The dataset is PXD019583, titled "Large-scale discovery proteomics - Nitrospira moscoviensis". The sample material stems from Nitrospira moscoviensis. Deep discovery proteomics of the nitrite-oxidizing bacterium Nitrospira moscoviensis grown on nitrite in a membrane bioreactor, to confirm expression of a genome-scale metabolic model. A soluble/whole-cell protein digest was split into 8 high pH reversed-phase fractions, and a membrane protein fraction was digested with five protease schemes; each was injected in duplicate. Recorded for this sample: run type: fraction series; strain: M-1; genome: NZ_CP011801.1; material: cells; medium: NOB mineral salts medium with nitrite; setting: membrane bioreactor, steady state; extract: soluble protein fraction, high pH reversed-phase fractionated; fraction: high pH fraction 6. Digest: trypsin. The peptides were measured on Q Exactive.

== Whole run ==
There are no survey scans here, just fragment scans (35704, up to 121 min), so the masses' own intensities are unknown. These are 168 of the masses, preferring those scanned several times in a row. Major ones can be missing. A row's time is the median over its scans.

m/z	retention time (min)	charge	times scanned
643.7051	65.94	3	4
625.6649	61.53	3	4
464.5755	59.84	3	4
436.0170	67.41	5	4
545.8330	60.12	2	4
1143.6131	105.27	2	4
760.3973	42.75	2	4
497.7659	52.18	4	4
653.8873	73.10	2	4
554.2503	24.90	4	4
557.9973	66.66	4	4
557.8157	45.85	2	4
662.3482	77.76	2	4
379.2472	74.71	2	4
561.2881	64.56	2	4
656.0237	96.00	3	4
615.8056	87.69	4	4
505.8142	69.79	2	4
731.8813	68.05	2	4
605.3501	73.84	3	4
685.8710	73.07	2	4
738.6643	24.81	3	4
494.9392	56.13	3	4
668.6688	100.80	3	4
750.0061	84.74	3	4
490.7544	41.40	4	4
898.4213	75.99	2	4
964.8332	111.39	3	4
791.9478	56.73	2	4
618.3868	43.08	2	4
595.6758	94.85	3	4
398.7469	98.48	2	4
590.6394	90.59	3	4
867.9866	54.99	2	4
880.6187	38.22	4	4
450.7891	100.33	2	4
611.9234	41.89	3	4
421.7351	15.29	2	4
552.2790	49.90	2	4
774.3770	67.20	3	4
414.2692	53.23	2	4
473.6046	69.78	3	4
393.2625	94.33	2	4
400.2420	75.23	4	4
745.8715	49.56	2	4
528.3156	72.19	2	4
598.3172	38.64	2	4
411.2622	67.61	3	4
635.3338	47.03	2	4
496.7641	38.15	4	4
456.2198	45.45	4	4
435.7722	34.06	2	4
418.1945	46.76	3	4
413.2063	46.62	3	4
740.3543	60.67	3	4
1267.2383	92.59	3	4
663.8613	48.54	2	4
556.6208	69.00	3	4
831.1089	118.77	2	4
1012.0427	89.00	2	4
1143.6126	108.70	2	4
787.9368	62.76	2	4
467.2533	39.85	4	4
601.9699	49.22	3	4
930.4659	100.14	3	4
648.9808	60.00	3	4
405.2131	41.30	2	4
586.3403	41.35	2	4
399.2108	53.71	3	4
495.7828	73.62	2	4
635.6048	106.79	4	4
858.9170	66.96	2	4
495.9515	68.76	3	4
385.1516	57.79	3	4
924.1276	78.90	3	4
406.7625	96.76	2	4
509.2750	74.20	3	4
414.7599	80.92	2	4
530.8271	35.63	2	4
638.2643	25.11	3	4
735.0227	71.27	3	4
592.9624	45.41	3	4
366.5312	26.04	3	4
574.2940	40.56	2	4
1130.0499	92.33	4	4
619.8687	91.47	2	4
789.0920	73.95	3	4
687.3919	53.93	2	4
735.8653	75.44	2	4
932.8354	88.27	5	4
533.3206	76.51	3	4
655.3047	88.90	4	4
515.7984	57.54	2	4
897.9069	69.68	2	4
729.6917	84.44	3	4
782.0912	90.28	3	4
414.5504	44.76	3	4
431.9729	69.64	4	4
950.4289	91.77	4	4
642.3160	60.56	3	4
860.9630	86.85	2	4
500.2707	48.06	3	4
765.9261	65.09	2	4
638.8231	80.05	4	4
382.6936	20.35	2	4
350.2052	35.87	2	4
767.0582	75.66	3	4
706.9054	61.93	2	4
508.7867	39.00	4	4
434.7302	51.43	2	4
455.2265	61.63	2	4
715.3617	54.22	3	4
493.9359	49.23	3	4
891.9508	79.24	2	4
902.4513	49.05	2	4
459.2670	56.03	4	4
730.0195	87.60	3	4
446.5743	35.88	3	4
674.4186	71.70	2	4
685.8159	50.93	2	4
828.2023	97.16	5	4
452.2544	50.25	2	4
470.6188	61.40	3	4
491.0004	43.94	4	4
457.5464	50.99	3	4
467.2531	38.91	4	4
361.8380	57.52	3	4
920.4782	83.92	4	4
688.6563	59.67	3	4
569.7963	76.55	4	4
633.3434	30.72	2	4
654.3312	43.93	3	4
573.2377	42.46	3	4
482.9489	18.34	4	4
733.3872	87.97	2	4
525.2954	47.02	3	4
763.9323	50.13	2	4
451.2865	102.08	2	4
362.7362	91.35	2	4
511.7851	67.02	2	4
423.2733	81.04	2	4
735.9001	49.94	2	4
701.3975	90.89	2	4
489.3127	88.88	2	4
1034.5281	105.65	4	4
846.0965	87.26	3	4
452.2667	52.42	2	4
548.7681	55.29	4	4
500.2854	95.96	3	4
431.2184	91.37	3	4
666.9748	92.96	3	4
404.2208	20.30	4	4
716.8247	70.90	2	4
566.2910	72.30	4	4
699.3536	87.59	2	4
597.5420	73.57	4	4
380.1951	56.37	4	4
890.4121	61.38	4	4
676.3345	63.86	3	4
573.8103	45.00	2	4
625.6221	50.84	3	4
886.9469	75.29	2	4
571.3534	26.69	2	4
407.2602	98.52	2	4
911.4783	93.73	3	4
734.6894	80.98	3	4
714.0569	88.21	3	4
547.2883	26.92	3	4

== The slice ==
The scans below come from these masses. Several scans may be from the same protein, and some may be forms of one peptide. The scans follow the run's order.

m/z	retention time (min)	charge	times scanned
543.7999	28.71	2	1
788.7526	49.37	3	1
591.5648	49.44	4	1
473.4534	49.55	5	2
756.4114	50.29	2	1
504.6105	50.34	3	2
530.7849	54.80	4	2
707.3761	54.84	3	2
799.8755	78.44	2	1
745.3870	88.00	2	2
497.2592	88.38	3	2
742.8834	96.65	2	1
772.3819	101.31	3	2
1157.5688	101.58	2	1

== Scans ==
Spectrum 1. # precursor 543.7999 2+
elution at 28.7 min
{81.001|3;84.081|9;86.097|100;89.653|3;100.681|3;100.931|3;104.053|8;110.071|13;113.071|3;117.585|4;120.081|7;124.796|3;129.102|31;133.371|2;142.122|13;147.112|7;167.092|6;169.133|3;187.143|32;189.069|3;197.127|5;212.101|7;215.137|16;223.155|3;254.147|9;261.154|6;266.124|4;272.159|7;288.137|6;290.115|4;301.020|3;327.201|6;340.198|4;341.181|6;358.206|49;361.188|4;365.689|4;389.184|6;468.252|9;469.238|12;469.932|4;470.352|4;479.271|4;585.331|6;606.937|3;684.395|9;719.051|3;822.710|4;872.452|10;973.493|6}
Leading candidate: ITGMVVQPNK
Assignment confidence: 99%
From: 2-isopropylmalate synthase (leuA, A0A0K2G8K3)
Identified fragments: imm. L/I = 86.097; y(3)+ = 358.206; a(2)+ = 187.143; y(1)-H2O+ = 129.102; b(2)+ = 215.137; y(4)-NH3+ = 469.238; y(8)+ = 872.452; imm. K-NH3 = 84.081; b(3)-H2O+ = 254.147; y(6)+ = 684.395; y(4)-H2O+ = 468.252; imm. M = 104.053; b(3)+ = 272.159; internal PN = 212.101; y(1)+ = 147.112; y(5)+ = 585.331; y(9)+ = 973.493; internal VVQ = 327.201; y(2)+ = 261.154; y(3)-NH3+ = 341.181; internal GMV = 288.137; internal TGMV = 389.184; b(2)-H2O+ = 197.127; internal TGM = 290.115; internal GM = 189.069

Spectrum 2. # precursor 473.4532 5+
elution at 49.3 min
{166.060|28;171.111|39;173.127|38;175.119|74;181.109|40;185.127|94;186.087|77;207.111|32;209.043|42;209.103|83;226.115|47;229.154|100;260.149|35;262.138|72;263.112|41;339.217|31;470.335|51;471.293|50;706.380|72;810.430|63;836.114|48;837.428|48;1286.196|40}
Leading candidate: AIVGANAFAHTSGIHQDGLLKDK
Assignment confidence: 60%
Competing matches: something else, 40%
From: 2-isopropylmalate synthase (leuA, A0A0K2G8K3), if the peptide is right
Identified fragments: b(2)+ = 185.127; y(13)++ = 706.380; y(2)+ = 262.138; y(15)++ = 810.430

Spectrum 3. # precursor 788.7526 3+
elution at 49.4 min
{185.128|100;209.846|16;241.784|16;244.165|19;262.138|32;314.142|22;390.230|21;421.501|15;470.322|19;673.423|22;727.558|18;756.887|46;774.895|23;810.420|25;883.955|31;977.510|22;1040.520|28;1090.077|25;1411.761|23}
Leading candidate: AIVGANAFAHTSGIHQDGLLKDK isolated at M+1
Assignment confidence: 90%
From: 2-isopropylmalate synthase (leuA, A0A0K2G8K3)
Identified fragments: b(2)+ = 185.128; y(2)+ = 262.138; y(16)++ = 883.955; y(20)++ = 1040.520; y(21)++ = 1090.077; y(15)++ = 810.420; y(14)++ = 774.895; y(13)+ = 1411.761; y(6)+ = 673.423; internal GANA = 314.142; y(3)+ = 390.230

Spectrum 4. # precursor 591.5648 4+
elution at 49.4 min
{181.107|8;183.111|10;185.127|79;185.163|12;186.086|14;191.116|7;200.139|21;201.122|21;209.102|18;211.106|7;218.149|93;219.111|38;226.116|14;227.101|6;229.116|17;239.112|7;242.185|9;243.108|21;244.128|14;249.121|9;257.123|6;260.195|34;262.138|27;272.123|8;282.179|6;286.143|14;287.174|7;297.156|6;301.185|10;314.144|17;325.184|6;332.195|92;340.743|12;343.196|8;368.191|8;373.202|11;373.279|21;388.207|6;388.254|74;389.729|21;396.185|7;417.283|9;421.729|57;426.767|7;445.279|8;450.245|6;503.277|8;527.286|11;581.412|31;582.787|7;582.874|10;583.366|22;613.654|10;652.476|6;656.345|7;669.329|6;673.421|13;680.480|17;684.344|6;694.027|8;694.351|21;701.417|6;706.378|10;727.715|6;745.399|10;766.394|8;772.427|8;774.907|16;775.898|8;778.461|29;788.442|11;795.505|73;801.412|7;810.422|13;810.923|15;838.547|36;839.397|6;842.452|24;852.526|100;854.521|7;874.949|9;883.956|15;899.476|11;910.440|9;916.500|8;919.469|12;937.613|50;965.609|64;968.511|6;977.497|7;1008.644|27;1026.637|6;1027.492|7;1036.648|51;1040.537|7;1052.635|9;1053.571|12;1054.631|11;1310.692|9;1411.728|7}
Leading candidate: AIVGANAFAHTSGIHQDGLLKDK
Assignment confidence: 99%
From: 2-isopropylmalate synthase (leuA, A0A0K2G8K3)
Identified fragments: b(2)+ = 185.127; y(2)+ = 262.138; y(14)++ = 774.907; y(15)++ iso1 = 810.923; y(16)++ = 883.956; y(2)-H2O+ = 244.128; y(6)+ = 673.421; y(15)++ = 810.422; y(9)+ = 1053.571; y(17)++ = 919.469; b(11)++ = 527.286; y(7)+ = 788.442; y(8)-NH3+ = 899.476; y(3)-NH3+ = 373.202; y(13)++ = 706.378; b(14)+ = 1310.692; y(16)-H2O++ = 874.949; y(14)-NH3++ = 766.394; y(20)+++ = 694.027; y(8)+ = 916.500; y(20)++ = 1040.537; y(13)+ = 1411.728; y(15)-H2O++ = 801.412; y(8)-NH3++ = 450.245

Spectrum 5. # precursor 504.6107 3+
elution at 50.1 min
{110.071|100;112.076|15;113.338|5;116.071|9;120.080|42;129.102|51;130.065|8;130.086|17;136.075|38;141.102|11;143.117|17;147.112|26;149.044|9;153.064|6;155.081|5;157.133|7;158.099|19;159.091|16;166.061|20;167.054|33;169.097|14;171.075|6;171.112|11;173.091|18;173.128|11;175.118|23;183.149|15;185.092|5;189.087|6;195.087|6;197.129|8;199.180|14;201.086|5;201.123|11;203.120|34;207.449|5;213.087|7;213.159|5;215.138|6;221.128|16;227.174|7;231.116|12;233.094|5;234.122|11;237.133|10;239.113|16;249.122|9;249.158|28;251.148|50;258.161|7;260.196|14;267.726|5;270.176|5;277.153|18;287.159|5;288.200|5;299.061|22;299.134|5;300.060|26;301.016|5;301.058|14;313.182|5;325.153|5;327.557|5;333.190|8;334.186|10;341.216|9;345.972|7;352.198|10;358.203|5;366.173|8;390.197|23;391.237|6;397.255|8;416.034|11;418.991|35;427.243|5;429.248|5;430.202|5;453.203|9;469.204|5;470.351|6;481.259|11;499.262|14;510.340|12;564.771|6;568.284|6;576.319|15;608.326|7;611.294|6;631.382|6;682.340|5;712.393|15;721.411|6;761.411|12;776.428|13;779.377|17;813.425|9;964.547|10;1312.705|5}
Leading candidate: IHTFLSTSDIHLK
Assignment confidence: 99%
From: 2-isopropylmalate synthase (leuA, A0A0K2G8K3)
Identified fragments: imm. H = 110.071; y(1)-H2O+ = 129.102; b(2)+ = 251.148; imm. F = 120.080; y(1)+ = 147.112; y(1)-NH3+ = 130.086; y(6)+ = 712.393; b(4)+ = 499.262; y(2)+ = 260.196; y(4)+ = 510.340; b(4)-H2O+ = 481.259; b(3)-H2O+ = 334.186; b(3)+ = 352.198; y(3)+ = 397.255; internal DIH = 366.173; y(5)++ = 313.182

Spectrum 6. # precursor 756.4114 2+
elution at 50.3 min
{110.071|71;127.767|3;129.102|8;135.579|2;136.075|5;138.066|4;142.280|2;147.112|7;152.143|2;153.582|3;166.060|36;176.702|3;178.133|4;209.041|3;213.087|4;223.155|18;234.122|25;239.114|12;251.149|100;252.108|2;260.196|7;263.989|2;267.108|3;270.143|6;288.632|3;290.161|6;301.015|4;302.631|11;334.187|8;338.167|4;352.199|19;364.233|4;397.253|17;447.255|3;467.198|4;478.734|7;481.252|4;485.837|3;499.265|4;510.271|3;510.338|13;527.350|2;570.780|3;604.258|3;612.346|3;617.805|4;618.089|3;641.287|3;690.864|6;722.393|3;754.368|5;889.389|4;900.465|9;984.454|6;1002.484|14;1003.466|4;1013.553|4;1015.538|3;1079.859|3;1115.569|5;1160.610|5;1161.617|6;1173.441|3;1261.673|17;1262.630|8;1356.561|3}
The same neutral mass as scan 5, in a different charge state and at about the same time. The peaks in common include that scan's b(2)+, b(3)+, b(4)+, y(1)+, y(2)+, y(3)+ and y(4)+.
Leading candidate: IHTFLSTSDIHLK
Assignment confidence: 99%
From: 2-isopropylmalate synthase (leuA, A0A0K2G8K3)
Identified fragments: b(2)+ = 251.149; imm. H = 110.071; b(3)+ = 352.199; a(2)+ = 223.155; y(11)+ = 1261.673; y(3)+ = 397.253; b(9)+ = 1002.484; y(4)+ = 510.338; internal HT = 239.114; y(8)+ = 900.465; y(1)-H2O+ = 129.102; b(3)-H2O+ = 334.187; y(2)+ = 260.196; y(1)+ = 147.112; y(12)-H2O++ = 690.864; b(10)+ = 1115.569; y(9)+ = 1013.553; b(4)+ = 499.265; b(4)-H2O+ = 481.252; internal IHL = 364.233; b(11)-H2O++ = 617.805; b(5)+ = 612.346

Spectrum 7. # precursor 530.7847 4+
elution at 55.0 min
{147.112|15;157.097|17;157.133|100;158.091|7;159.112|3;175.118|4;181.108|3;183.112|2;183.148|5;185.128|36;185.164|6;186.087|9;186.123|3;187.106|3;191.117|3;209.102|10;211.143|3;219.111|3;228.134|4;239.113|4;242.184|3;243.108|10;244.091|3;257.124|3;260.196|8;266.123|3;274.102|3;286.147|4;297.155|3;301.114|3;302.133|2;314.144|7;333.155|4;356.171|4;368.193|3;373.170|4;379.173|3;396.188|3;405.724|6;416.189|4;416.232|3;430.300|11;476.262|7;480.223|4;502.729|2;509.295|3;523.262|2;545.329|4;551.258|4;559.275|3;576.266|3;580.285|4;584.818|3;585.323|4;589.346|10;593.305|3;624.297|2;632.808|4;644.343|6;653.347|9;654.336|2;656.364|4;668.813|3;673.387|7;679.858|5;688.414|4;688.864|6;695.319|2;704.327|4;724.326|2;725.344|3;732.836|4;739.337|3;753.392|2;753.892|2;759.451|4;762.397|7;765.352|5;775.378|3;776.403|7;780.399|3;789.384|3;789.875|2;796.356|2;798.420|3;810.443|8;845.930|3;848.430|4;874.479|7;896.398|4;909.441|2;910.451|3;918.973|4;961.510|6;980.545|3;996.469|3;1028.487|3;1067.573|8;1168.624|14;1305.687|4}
Compared with scan 4, the neutral mass is about 243.12 Da lighter. The peaks in common include scan 4's b(2)+. Shifted by that mass: scan 4's y(6)+ to 430.300 (y(4)+ here), y(7)+ to 545.329 (y(5)+ here), y(8)+ to 673.387 (y(6)+ here), y(9)+ to 810.443 (y(7)+ here), y(13)+ to 1168.624 (y(11)+ here).
Leading candidate: AIVGANAFAHTSGIHQDGLLK
Assignment confidence: 99%
From: 2-isopropylmalate synthase (leuA, A0A0K2G8K3)
Identified fragments: a(2)+ = 157.133; b(2)+ = 185.128; internal VG = 157.097; y(1)+ = 147.112; y(11)+ = 1168.624; y(4)+ = 430.300; internal GAN = 243.108; internal AH = 209.102; internal AN = 186.087; y(12)++ = 653.347; y(10)+ = 1067.573; y(7)+ = 810.443; y(2)+ = 260.196; internal GANA = 314.144; y(6)+ = 673.387; internal AN-CO = 158.091; y(14)++ = 762.397; y(12)-H2O++ = 644.343; y(7)++ = 405.724; y(13)++ = 688.864; y(13)-H2O++ = 679.858; internal HT = 239.113; y(18)++ = 918.973; y(12)+ = 1305.687; y(6)-NH3+ = 656.364; internal FAH = 356.171; internal VGA = 228.134; internal NAF = 333.155; y(5)+ = 545.329; y(18)-NH3++ = 910.451; internal AH-CO = 181.108; y(9)+ = 980.545; internal ANA = 257.124; internal HQ = 266.123; y(11)++ = 584.818; b(9)-NH3+ = 798.420; internal AF-CO = 191.117; y(2)-H2O+ = 242.184; internal QD = 244.091; internal AF = 219.111; internal QDG = 301.114; y(14)-NH3++ = 753.892; y(14)-H2O++ = 753.392
Looks chimeric with: AADEHGLAMVLTGM(+15.99)R [z=3] - y(1)+ = 175.118; y(3)+ = 379.173; y(4)+ = 480.223; y(5)+ = 593.305; b(8)+ = 765.352

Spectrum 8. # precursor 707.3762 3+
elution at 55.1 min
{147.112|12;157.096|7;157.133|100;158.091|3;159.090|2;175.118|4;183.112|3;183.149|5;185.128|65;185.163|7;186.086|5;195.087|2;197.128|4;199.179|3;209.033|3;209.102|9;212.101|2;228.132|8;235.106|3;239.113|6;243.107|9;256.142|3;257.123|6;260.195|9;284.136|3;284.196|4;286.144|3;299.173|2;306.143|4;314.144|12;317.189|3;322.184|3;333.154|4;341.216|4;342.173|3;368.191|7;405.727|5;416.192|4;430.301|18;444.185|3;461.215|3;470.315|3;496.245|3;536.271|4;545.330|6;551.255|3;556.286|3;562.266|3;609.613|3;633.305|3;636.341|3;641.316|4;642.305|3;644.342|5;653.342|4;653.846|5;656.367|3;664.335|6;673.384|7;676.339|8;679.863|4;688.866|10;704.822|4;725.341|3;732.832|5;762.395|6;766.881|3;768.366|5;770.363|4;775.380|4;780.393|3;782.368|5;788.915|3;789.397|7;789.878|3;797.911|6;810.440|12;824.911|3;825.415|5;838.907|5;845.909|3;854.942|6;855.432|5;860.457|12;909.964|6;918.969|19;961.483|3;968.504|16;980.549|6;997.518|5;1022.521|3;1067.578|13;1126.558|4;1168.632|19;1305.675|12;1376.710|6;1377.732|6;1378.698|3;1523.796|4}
Same neutral mass as scan 7, in a different charge state and at about the same time. The peaks in common include that scan's y(9)+, y(10)+, y(11)+, y(12)+, y(12)++, y(13)++, y(14)++ and y(18)++.
Leading candidate: AIVGANAFAHTSGIHQDGLLK
Assignment confidence: 99%
From: 2-isopropylmalate synthase (leuA, A0A0K2G8K3)
Identified fragments: a(2)+ = 157.133; b(2)+ = 185.128; y(18)++ = 918.969; y(11)+ = 1168.632; y(4)+ = 430.301; y(19)++ = 968.504; y(10)+ = 1067.578; y(7)+ = 810.440; internal GANA = 314.144; y(12)+ = 1305.675; y(1)+ = 147.112; y(13)++ = 688.866; y(2)+ = 260.195; internal GAN = 243.107; internal AH = 209.102; internal VGA = 228.132; y(6)+ = 673.384; internal VG = 157.096; y(15)-NH3++ = 789.397; internal HT = 239.113; y(14)++ = 762.395; y(13)+ = 1376.710; y(18)-H2O++ = 909.964; y(16)++ = 854.942; y(5)+ = 545.330; internal ANA = 257.123; y(9)+ = 980.549; y(15)++ = 797.911; internal AN = 186.086; y(12)-H2O++ = 644.342; y(7)++ = 405.727; y(12)++ iso1 = 653.846; b(4)+ = 341.216; y(14)+ = 1523.796; y(12)++ = 653.342; y(13)-H2O++ = 679.863; internal NAF = 333.154; b(3)+ = 284.196; b(17)++ = 845.909; y(15)-H2O++ = 788.915; y(6)-NH3+ = 656.367; internal AN-CO = 158.091; internal VGAN = 342.173

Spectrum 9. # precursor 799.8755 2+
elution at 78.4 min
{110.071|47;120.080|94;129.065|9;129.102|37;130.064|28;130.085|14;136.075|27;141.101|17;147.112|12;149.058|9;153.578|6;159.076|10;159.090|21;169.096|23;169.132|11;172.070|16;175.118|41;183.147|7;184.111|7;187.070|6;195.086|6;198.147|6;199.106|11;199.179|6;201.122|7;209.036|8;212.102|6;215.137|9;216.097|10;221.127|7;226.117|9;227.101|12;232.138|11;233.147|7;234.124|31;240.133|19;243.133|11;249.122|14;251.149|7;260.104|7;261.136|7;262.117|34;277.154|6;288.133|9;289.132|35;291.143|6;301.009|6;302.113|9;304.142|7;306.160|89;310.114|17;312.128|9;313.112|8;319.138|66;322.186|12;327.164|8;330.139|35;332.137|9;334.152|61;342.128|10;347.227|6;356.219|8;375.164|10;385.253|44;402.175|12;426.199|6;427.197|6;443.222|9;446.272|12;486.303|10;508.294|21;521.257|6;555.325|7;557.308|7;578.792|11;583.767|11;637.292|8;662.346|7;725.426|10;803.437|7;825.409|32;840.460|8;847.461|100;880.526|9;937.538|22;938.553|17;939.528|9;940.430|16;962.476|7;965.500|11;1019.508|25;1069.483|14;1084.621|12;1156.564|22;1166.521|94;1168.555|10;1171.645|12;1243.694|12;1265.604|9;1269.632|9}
Leading candidate: WFVPEDYSESALR
Assignment confidence: 99%
From: Ribonuclease VapC (vapC, A0A0K2GE12)
Identified fragments: y(10)+ = 1166.521; imm. F = 120.080; a(2)+ = 306.160; b(2)+ = 334.152; y(1)+ = 175.118; y(7)+ = 825.409; imm. Y = 136.075; imm. W = 159.090; y(8)+ = 940.430; y(9)+ = 1069.483; y(4)+ = 446.272; y(10)++ = 583.767; internal PED = 342.128; y(11)+ = 1265.604; y(6)+ = 662.346; y(5)-H2O+ = 557.308
Looks chimeric with: GEPAASFGPLIGDPIR [z=2] - b(2)+ = 187.070; y(3)+ = 385.253; b(5)+ = 426.199; y(8)+ = 880.526; y(9)+ = 937.538; y(11)+ = 1171.645

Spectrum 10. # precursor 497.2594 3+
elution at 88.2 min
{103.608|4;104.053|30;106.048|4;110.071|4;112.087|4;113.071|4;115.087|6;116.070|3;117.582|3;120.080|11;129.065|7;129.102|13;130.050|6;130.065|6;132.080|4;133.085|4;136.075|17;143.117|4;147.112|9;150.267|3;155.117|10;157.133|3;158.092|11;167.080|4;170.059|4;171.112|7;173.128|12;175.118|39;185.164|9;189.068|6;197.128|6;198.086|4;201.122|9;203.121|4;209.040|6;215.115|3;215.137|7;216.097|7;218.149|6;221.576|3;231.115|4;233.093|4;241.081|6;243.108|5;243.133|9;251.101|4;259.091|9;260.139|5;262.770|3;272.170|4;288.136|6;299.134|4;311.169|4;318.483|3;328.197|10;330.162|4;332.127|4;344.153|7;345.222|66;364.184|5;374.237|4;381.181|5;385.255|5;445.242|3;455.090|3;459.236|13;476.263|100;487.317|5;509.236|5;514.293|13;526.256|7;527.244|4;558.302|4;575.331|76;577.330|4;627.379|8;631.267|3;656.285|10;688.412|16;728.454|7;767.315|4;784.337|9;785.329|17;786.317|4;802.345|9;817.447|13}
Leading candidate: AGNTSLEEIVMGLR
Assignment confidence: 99%
From: 2-isopropylmalate synthase (leuA, A0A0K2G8K3)
Identified fragments: y(4)+ = 476.263; y(5)+ = 575.331; y(3)+ = 345.222; y(1)+ = 175.118; imm. M = 104.053; b(8)-NH3+ = 785.329; y(6)+ = 688.412; y(7)+ = 817.447; y(4)-NH3+ = 459.236; internal SL-CO = 173.128; y(1)-NH3+ = 158.092; b(7)-NH3+ = 656.285; y(3)-NH3+ = 328.197; b(8)+ = 802.345; internal SL = 201.122; b(8)-H2O+ = 784.337; internal LE = 243.133; internal EE = 259.091; internal NT = 216.097; internal LE-CO = 215.137; b(2)+ = 129.065; internal GL = 171.112; b(4)+ = 344.153; b(6)-H2O+ = 526.256; internal MG = 189.068; internal VMG = 288.136; internal EE-H2O = 241.081; b(3)+ = 243.108; internal VM-CO = 203.121; y(5)-NH3+ = 558.302; imm. R-NH3 = 112.087; internal GL-CO = 143.117; internal VM = 231.115; internal SLE = 330.162; b(6)-NH3+ = 527.244; internal NT-H2O = 198.086; a(3)+ = 215.115

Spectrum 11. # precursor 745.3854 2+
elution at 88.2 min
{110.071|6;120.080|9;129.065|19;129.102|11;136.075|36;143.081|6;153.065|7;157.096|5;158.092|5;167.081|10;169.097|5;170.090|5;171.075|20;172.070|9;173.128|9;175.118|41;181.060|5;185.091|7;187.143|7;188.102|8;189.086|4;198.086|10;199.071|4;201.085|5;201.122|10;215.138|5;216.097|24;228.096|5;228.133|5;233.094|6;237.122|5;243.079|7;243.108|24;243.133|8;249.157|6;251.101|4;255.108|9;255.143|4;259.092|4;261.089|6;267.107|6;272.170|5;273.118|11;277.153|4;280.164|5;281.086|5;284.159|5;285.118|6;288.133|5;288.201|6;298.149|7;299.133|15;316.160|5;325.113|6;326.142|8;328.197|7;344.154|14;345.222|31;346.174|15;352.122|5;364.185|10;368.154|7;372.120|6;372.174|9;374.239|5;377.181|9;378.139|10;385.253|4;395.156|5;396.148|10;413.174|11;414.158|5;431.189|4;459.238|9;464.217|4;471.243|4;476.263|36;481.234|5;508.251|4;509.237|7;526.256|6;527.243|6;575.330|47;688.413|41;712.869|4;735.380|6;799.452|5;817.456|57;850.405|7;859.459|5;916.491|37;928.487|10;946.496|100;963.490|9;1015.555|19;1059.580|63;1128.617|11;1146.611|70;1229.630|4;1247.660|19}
The same neutral mass as scan 10, at another charge and at about the same time. Shared peaks include scan 10's b(3)+, b(4)+, y(1)+, y(3)+, y(4)+, y(5)+, y(6)+ and y(7)+.
Leading candidate: AGNTSLEEIVMGLR
Assignment confidence: 99%
From: 2-isopropylmalate synthase (leuA, A0A0K2G8K3)
Identified fragments: y(8)+ = 946.496; y(10)+ = 1146.611; y(9)+ = 1059.580; y(7)+ = 817.456; y(5)+ = 575.330; y(6)+ = 688.413; y(1)+ = 175.118; y(4)+ = 476.263; y(3)+ = 345.222; internal NT = 216.097; b(3)+ = 243.108; internal TS-H2O = 171.075; b(2)+ = 129.065; y(11)+ = 1247.660; b(4)+ = 344.154; b(5)-H2O+ = 413.174; internal GNT = 273.118; internal SL = 201.122; internal NT-H2O = 198.086; y(8)-H2O+ = 928.487; internal LEE = 372.174; y(4)-NH3+ = 459.238; internal GN = 172.070; internal GNT-H2O = 255.108; internal SL-CO = 173.128; internal NT-CO = 188.102; internal LE = 243.133; b(4)-H2O+ = 326.142; y(3)-NH3+ = 328.197; b(6)-H2O+ = 526.256; b(6)-NH3+ = 527.243; y(2)+ = 288.201; a(4)+ = 316.160; y(1)-NH3+ = 158.092; b(5)-NH3+ = 414.158; internal LE-CO = 215.138; y(7)-H2O+ = 799.452; b(5)+ = 431.189; internal EEIV = 471.243; internal EE = 259.092; internal TS = 189.086

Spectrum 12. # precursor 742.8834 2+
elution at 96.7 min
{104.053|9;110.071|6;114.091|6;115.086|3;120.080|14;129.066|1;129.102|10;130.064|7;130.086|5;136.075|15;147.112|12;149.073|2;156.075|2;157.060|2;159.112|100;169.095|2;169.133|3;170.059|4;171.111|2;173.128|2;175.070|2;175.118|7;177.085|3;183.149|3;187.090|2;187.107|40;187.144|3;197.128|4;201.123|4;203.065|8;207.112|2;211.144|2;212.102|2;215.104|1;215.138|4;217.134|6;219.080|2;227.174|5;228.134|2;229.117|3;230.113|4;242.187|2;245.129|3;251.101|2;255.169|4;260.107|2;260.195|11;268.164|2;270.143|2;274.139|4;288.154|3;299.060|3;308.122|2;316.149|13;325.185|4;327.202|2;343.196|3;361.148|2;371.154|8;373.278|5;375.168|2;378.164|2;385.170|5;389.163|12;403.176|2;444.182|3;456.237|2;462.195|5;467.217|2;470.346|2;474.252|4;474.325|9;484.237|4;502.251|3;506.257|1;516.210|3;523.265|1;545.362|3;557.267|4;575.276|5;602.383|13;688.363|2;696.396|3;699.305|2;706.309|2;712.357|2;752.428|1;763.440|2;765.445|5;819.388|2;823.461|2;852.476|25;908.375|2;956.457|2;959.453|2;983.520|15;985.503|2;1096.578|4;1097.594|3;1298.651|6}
Leading candidate: SVSDLMSYGATLLK
Assignment confidence: 99%
From: Urease subunit gamma (ureA, A0A0K2G9N5)
Identified fragments: a(2)+ = 159.112; b(2)+ = 187.107; y(8)+ = 852.476; y(9)+ = 983.520; imm. Y = 136.075; y(6)+ = 602.383; internal SDL = 316.149; y(1)+ = 147.112; b(4)+ = 389.163; y(2)+ = 260.195; y(1)-H2O+ = 129.102; y(4)+ = 474.325; imm. M = 104.053; b(4)-H2O+ = 371.154; internal SD = 203.065; y(12)+ = 1298.651; internal LM-CO = 217.134; y(7)+ = 765.445; y(3)+ = 373.278; internal LL = 227.174; y(1)-NH3+ = 130.086; internal TL = 215.138; internal DL-CO = 201.123; b(3)+ = 274.139; b(5)-H2O+ = 484.237; a(5)+ = 474.252; internal GAT = 230.113; internal TL-H2O = 197.128; internal DL = 229.117; y(5)+ = 545.362; internal GATL = 343.196; internal TL-CO = 187.144; internal LM = 245.129; b(5)+ = 502.251; internal GAT-H2O = 212.102; internal SY = 251.101; internal SD-CO = 175.070; b(2)-H2O+ = 169.095; internal MS = 219.080; y(2)-H2O+ = 242.187; internal SYG = 308.122; internal GA = 129.066

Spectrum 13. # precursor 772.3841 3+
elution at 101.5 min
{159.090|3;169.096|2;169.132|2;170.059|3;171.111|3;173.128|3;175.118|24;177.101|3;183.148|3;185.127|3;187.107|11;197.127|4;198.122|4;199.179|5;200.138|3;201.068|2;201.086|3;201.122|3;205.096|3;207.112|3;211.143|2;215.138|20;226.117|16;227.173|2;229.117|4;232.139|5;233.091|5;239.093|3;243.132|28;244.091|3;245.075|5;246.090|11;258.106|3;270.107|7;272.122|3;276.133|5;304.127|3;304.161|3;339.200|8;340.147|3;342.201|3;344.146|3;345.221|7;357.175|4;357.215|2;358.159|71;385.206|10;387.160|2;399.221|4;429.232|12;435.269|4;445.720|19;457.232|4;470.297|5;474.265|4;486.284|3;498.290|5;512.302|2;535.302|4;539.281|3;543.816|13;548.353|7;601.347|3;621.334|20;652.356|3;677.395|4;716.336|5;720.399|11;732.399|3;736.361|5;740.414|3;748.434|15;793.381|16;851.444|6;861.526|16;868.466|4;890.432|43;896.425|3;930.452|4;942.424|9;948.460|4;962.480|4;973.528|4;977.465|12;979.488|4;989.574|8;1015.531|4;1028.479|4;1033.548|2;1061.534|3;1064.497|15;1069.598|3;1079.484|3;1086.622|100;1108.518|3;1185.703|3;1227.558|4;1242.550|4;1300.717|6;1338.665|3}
Leading candidate: LGVDIIEAGFAYSSPGDFEAVR isolated at M+2
Assignment confidence: 99%
From: 2-isopropylmalate synthase (leuA, A0A0K2G8K3)
Identified fragments: y(8)+ = 890.432; y(1)+ = 175.118; y(5)+ = 621.334; y(8)++ = 445.720; y(7)+ = 793.381; y(10)+ = 1064.497; y(9)+ = 977.465; b(4)+ = 385.206; y(3)+ = 345.221; internal PGD = 270.107; y(6)+ = 736.361; internal AGF = 276.133; b(5)+ = 498.290; a(5)+ = 470.297; y(4)+ = 474.265; b(9)+ = 868.466; y(11)+ = 1227.558; internal EAG = 258.106; internal GVD = 272.122; b(2)+ = 171.111; b(7)+ = 740.414; internal DII = 342.201

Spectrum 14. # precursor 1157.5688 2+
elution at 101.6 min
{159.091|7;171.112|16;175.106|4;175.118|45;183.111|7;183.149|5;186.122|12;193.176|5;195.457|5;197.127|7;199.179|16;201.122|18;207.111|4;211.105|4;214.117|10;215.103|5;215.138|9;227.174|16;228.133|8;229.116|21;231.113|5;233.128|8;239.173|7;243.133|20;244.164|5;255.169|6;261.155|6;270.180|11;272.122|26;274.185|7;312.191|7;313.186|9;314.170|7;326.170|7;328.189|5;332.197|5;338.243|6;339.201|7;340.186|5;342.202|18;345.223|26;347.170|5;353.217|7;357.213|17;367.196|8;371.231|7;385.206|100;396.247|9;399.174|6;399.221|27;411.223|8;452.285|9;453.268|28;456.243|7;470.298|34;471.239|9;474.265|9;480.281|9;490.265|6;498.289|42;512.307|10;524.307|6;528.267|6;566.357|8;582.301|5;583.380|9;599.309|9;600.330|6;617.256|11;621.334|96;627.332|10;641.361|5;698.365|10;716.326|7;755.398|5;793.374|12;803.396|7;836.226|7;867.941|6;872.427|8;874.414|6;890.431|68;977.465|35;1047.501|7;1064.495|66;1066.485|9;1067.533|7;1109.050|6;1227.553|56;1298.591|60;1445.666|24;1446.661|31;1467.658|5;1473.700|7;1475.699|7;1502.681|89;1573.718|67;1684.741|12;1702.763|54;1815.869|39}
Leading candidate: LGVDIIEAGFAYSSPGDFEAVR isolated at M+1
Assignment confidence: 99%
From: 2-isopropylmalate synthase (leuA, A0A0K2G8K3)
Identified fragments: b(4)+ = 385.206; y(5)+ = 621.334; y(14)+ = 1502.681; y(8)+ = 890.431; y(15)+ = 1573.718; y(10)+ = 1064.495; y(12)+ = 1298.591; y(11)+ = 1227.553; y(16)+ = 1702.763; y(1)+ = 175.118; b(5)+ = 498.289; y(9)+ = 977.465; a(5)+ = 470.298; y(13)+ iso1 = 1446.661; internal GVD = 272.122; y(3)+ = 345.223; y(13)+ = 1445.666; internal DI = 229.116; internal IE = 243.133; internal DI-CO = 201.122; internal DII = 342.202; a(4)+ = 357.213; internal II = 227.174; internal II-CO = 199.179; b(2)+ = 171.112; y(7)+ = 793.374; y(16)-H2O+ = 1684.741; b(3)+ = 270.180; internal PGDFEA = 617.256; y(4)+ = 474.265; internal IE-CO = 215.138; internal DIIE = 471.239; b(5)-H2O+ = 480.281; b(4)-H2O+ = 367.196; y(8)-H2O+ = 872.427; internal IEA = 314.170; y(2)+ = 274.185; internal AGFA = 347.170; internal VD = 215.103

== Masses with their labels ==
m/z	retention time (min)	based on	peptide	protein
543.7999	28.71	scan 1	ITGMVVQPNK	leuA
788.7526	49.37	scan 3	AIVGANAFAHTSGIHQDGLLKDK isolated at M+1	leuA
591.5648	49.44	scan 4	AIVGANAFAHTSGIHQDGLLKDK	leuA
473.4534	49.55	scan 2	AIVGANAFAHTSGIHQDGLLKDK (uncertain)	leuA, if the peptide is right
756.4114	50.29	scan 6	IHTFLSTSDIHLK	leuA
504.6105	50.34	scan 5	IHTFLSTSDIHLK	leuA
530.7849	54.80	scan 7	AIVGANAFAHTSGIHQDGLLK	leuA
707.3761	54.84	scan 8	AIVGANAFAHTSGIHQDGLLK	leuA
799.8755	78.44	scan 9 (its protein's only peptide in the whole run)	WFVPEDYSESALR	vapC (rests on one peptide)
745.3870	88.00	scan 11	AGNTSLEEIVMGLR	leuA
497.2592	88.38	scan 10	AGNTSLEEIVMGLR	leuA
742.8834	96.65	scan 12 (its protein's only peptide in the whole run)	SVSDLMSYGATLLK	ureA (rests on one peptide)
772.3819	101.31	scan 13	LGVDIIEAGFAYSSPGDFEAVR isolated at M+2	leuA
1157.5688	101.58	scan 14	LGVDIIEAGFAYSSPGDFEAVR isolated at M+1	leuA

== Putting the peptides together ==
- Scans 1, 3, 4, 5, 6, 7, 8, 10, 11, 13 and 14: 6 peptides of 2-isopropylmalate synthase (leuA, A0A0K2G8K3). These scans cover residues 38-59, 96-108, 236-249 and 276-308 of its 514 residues. Scan 2 may belong here too.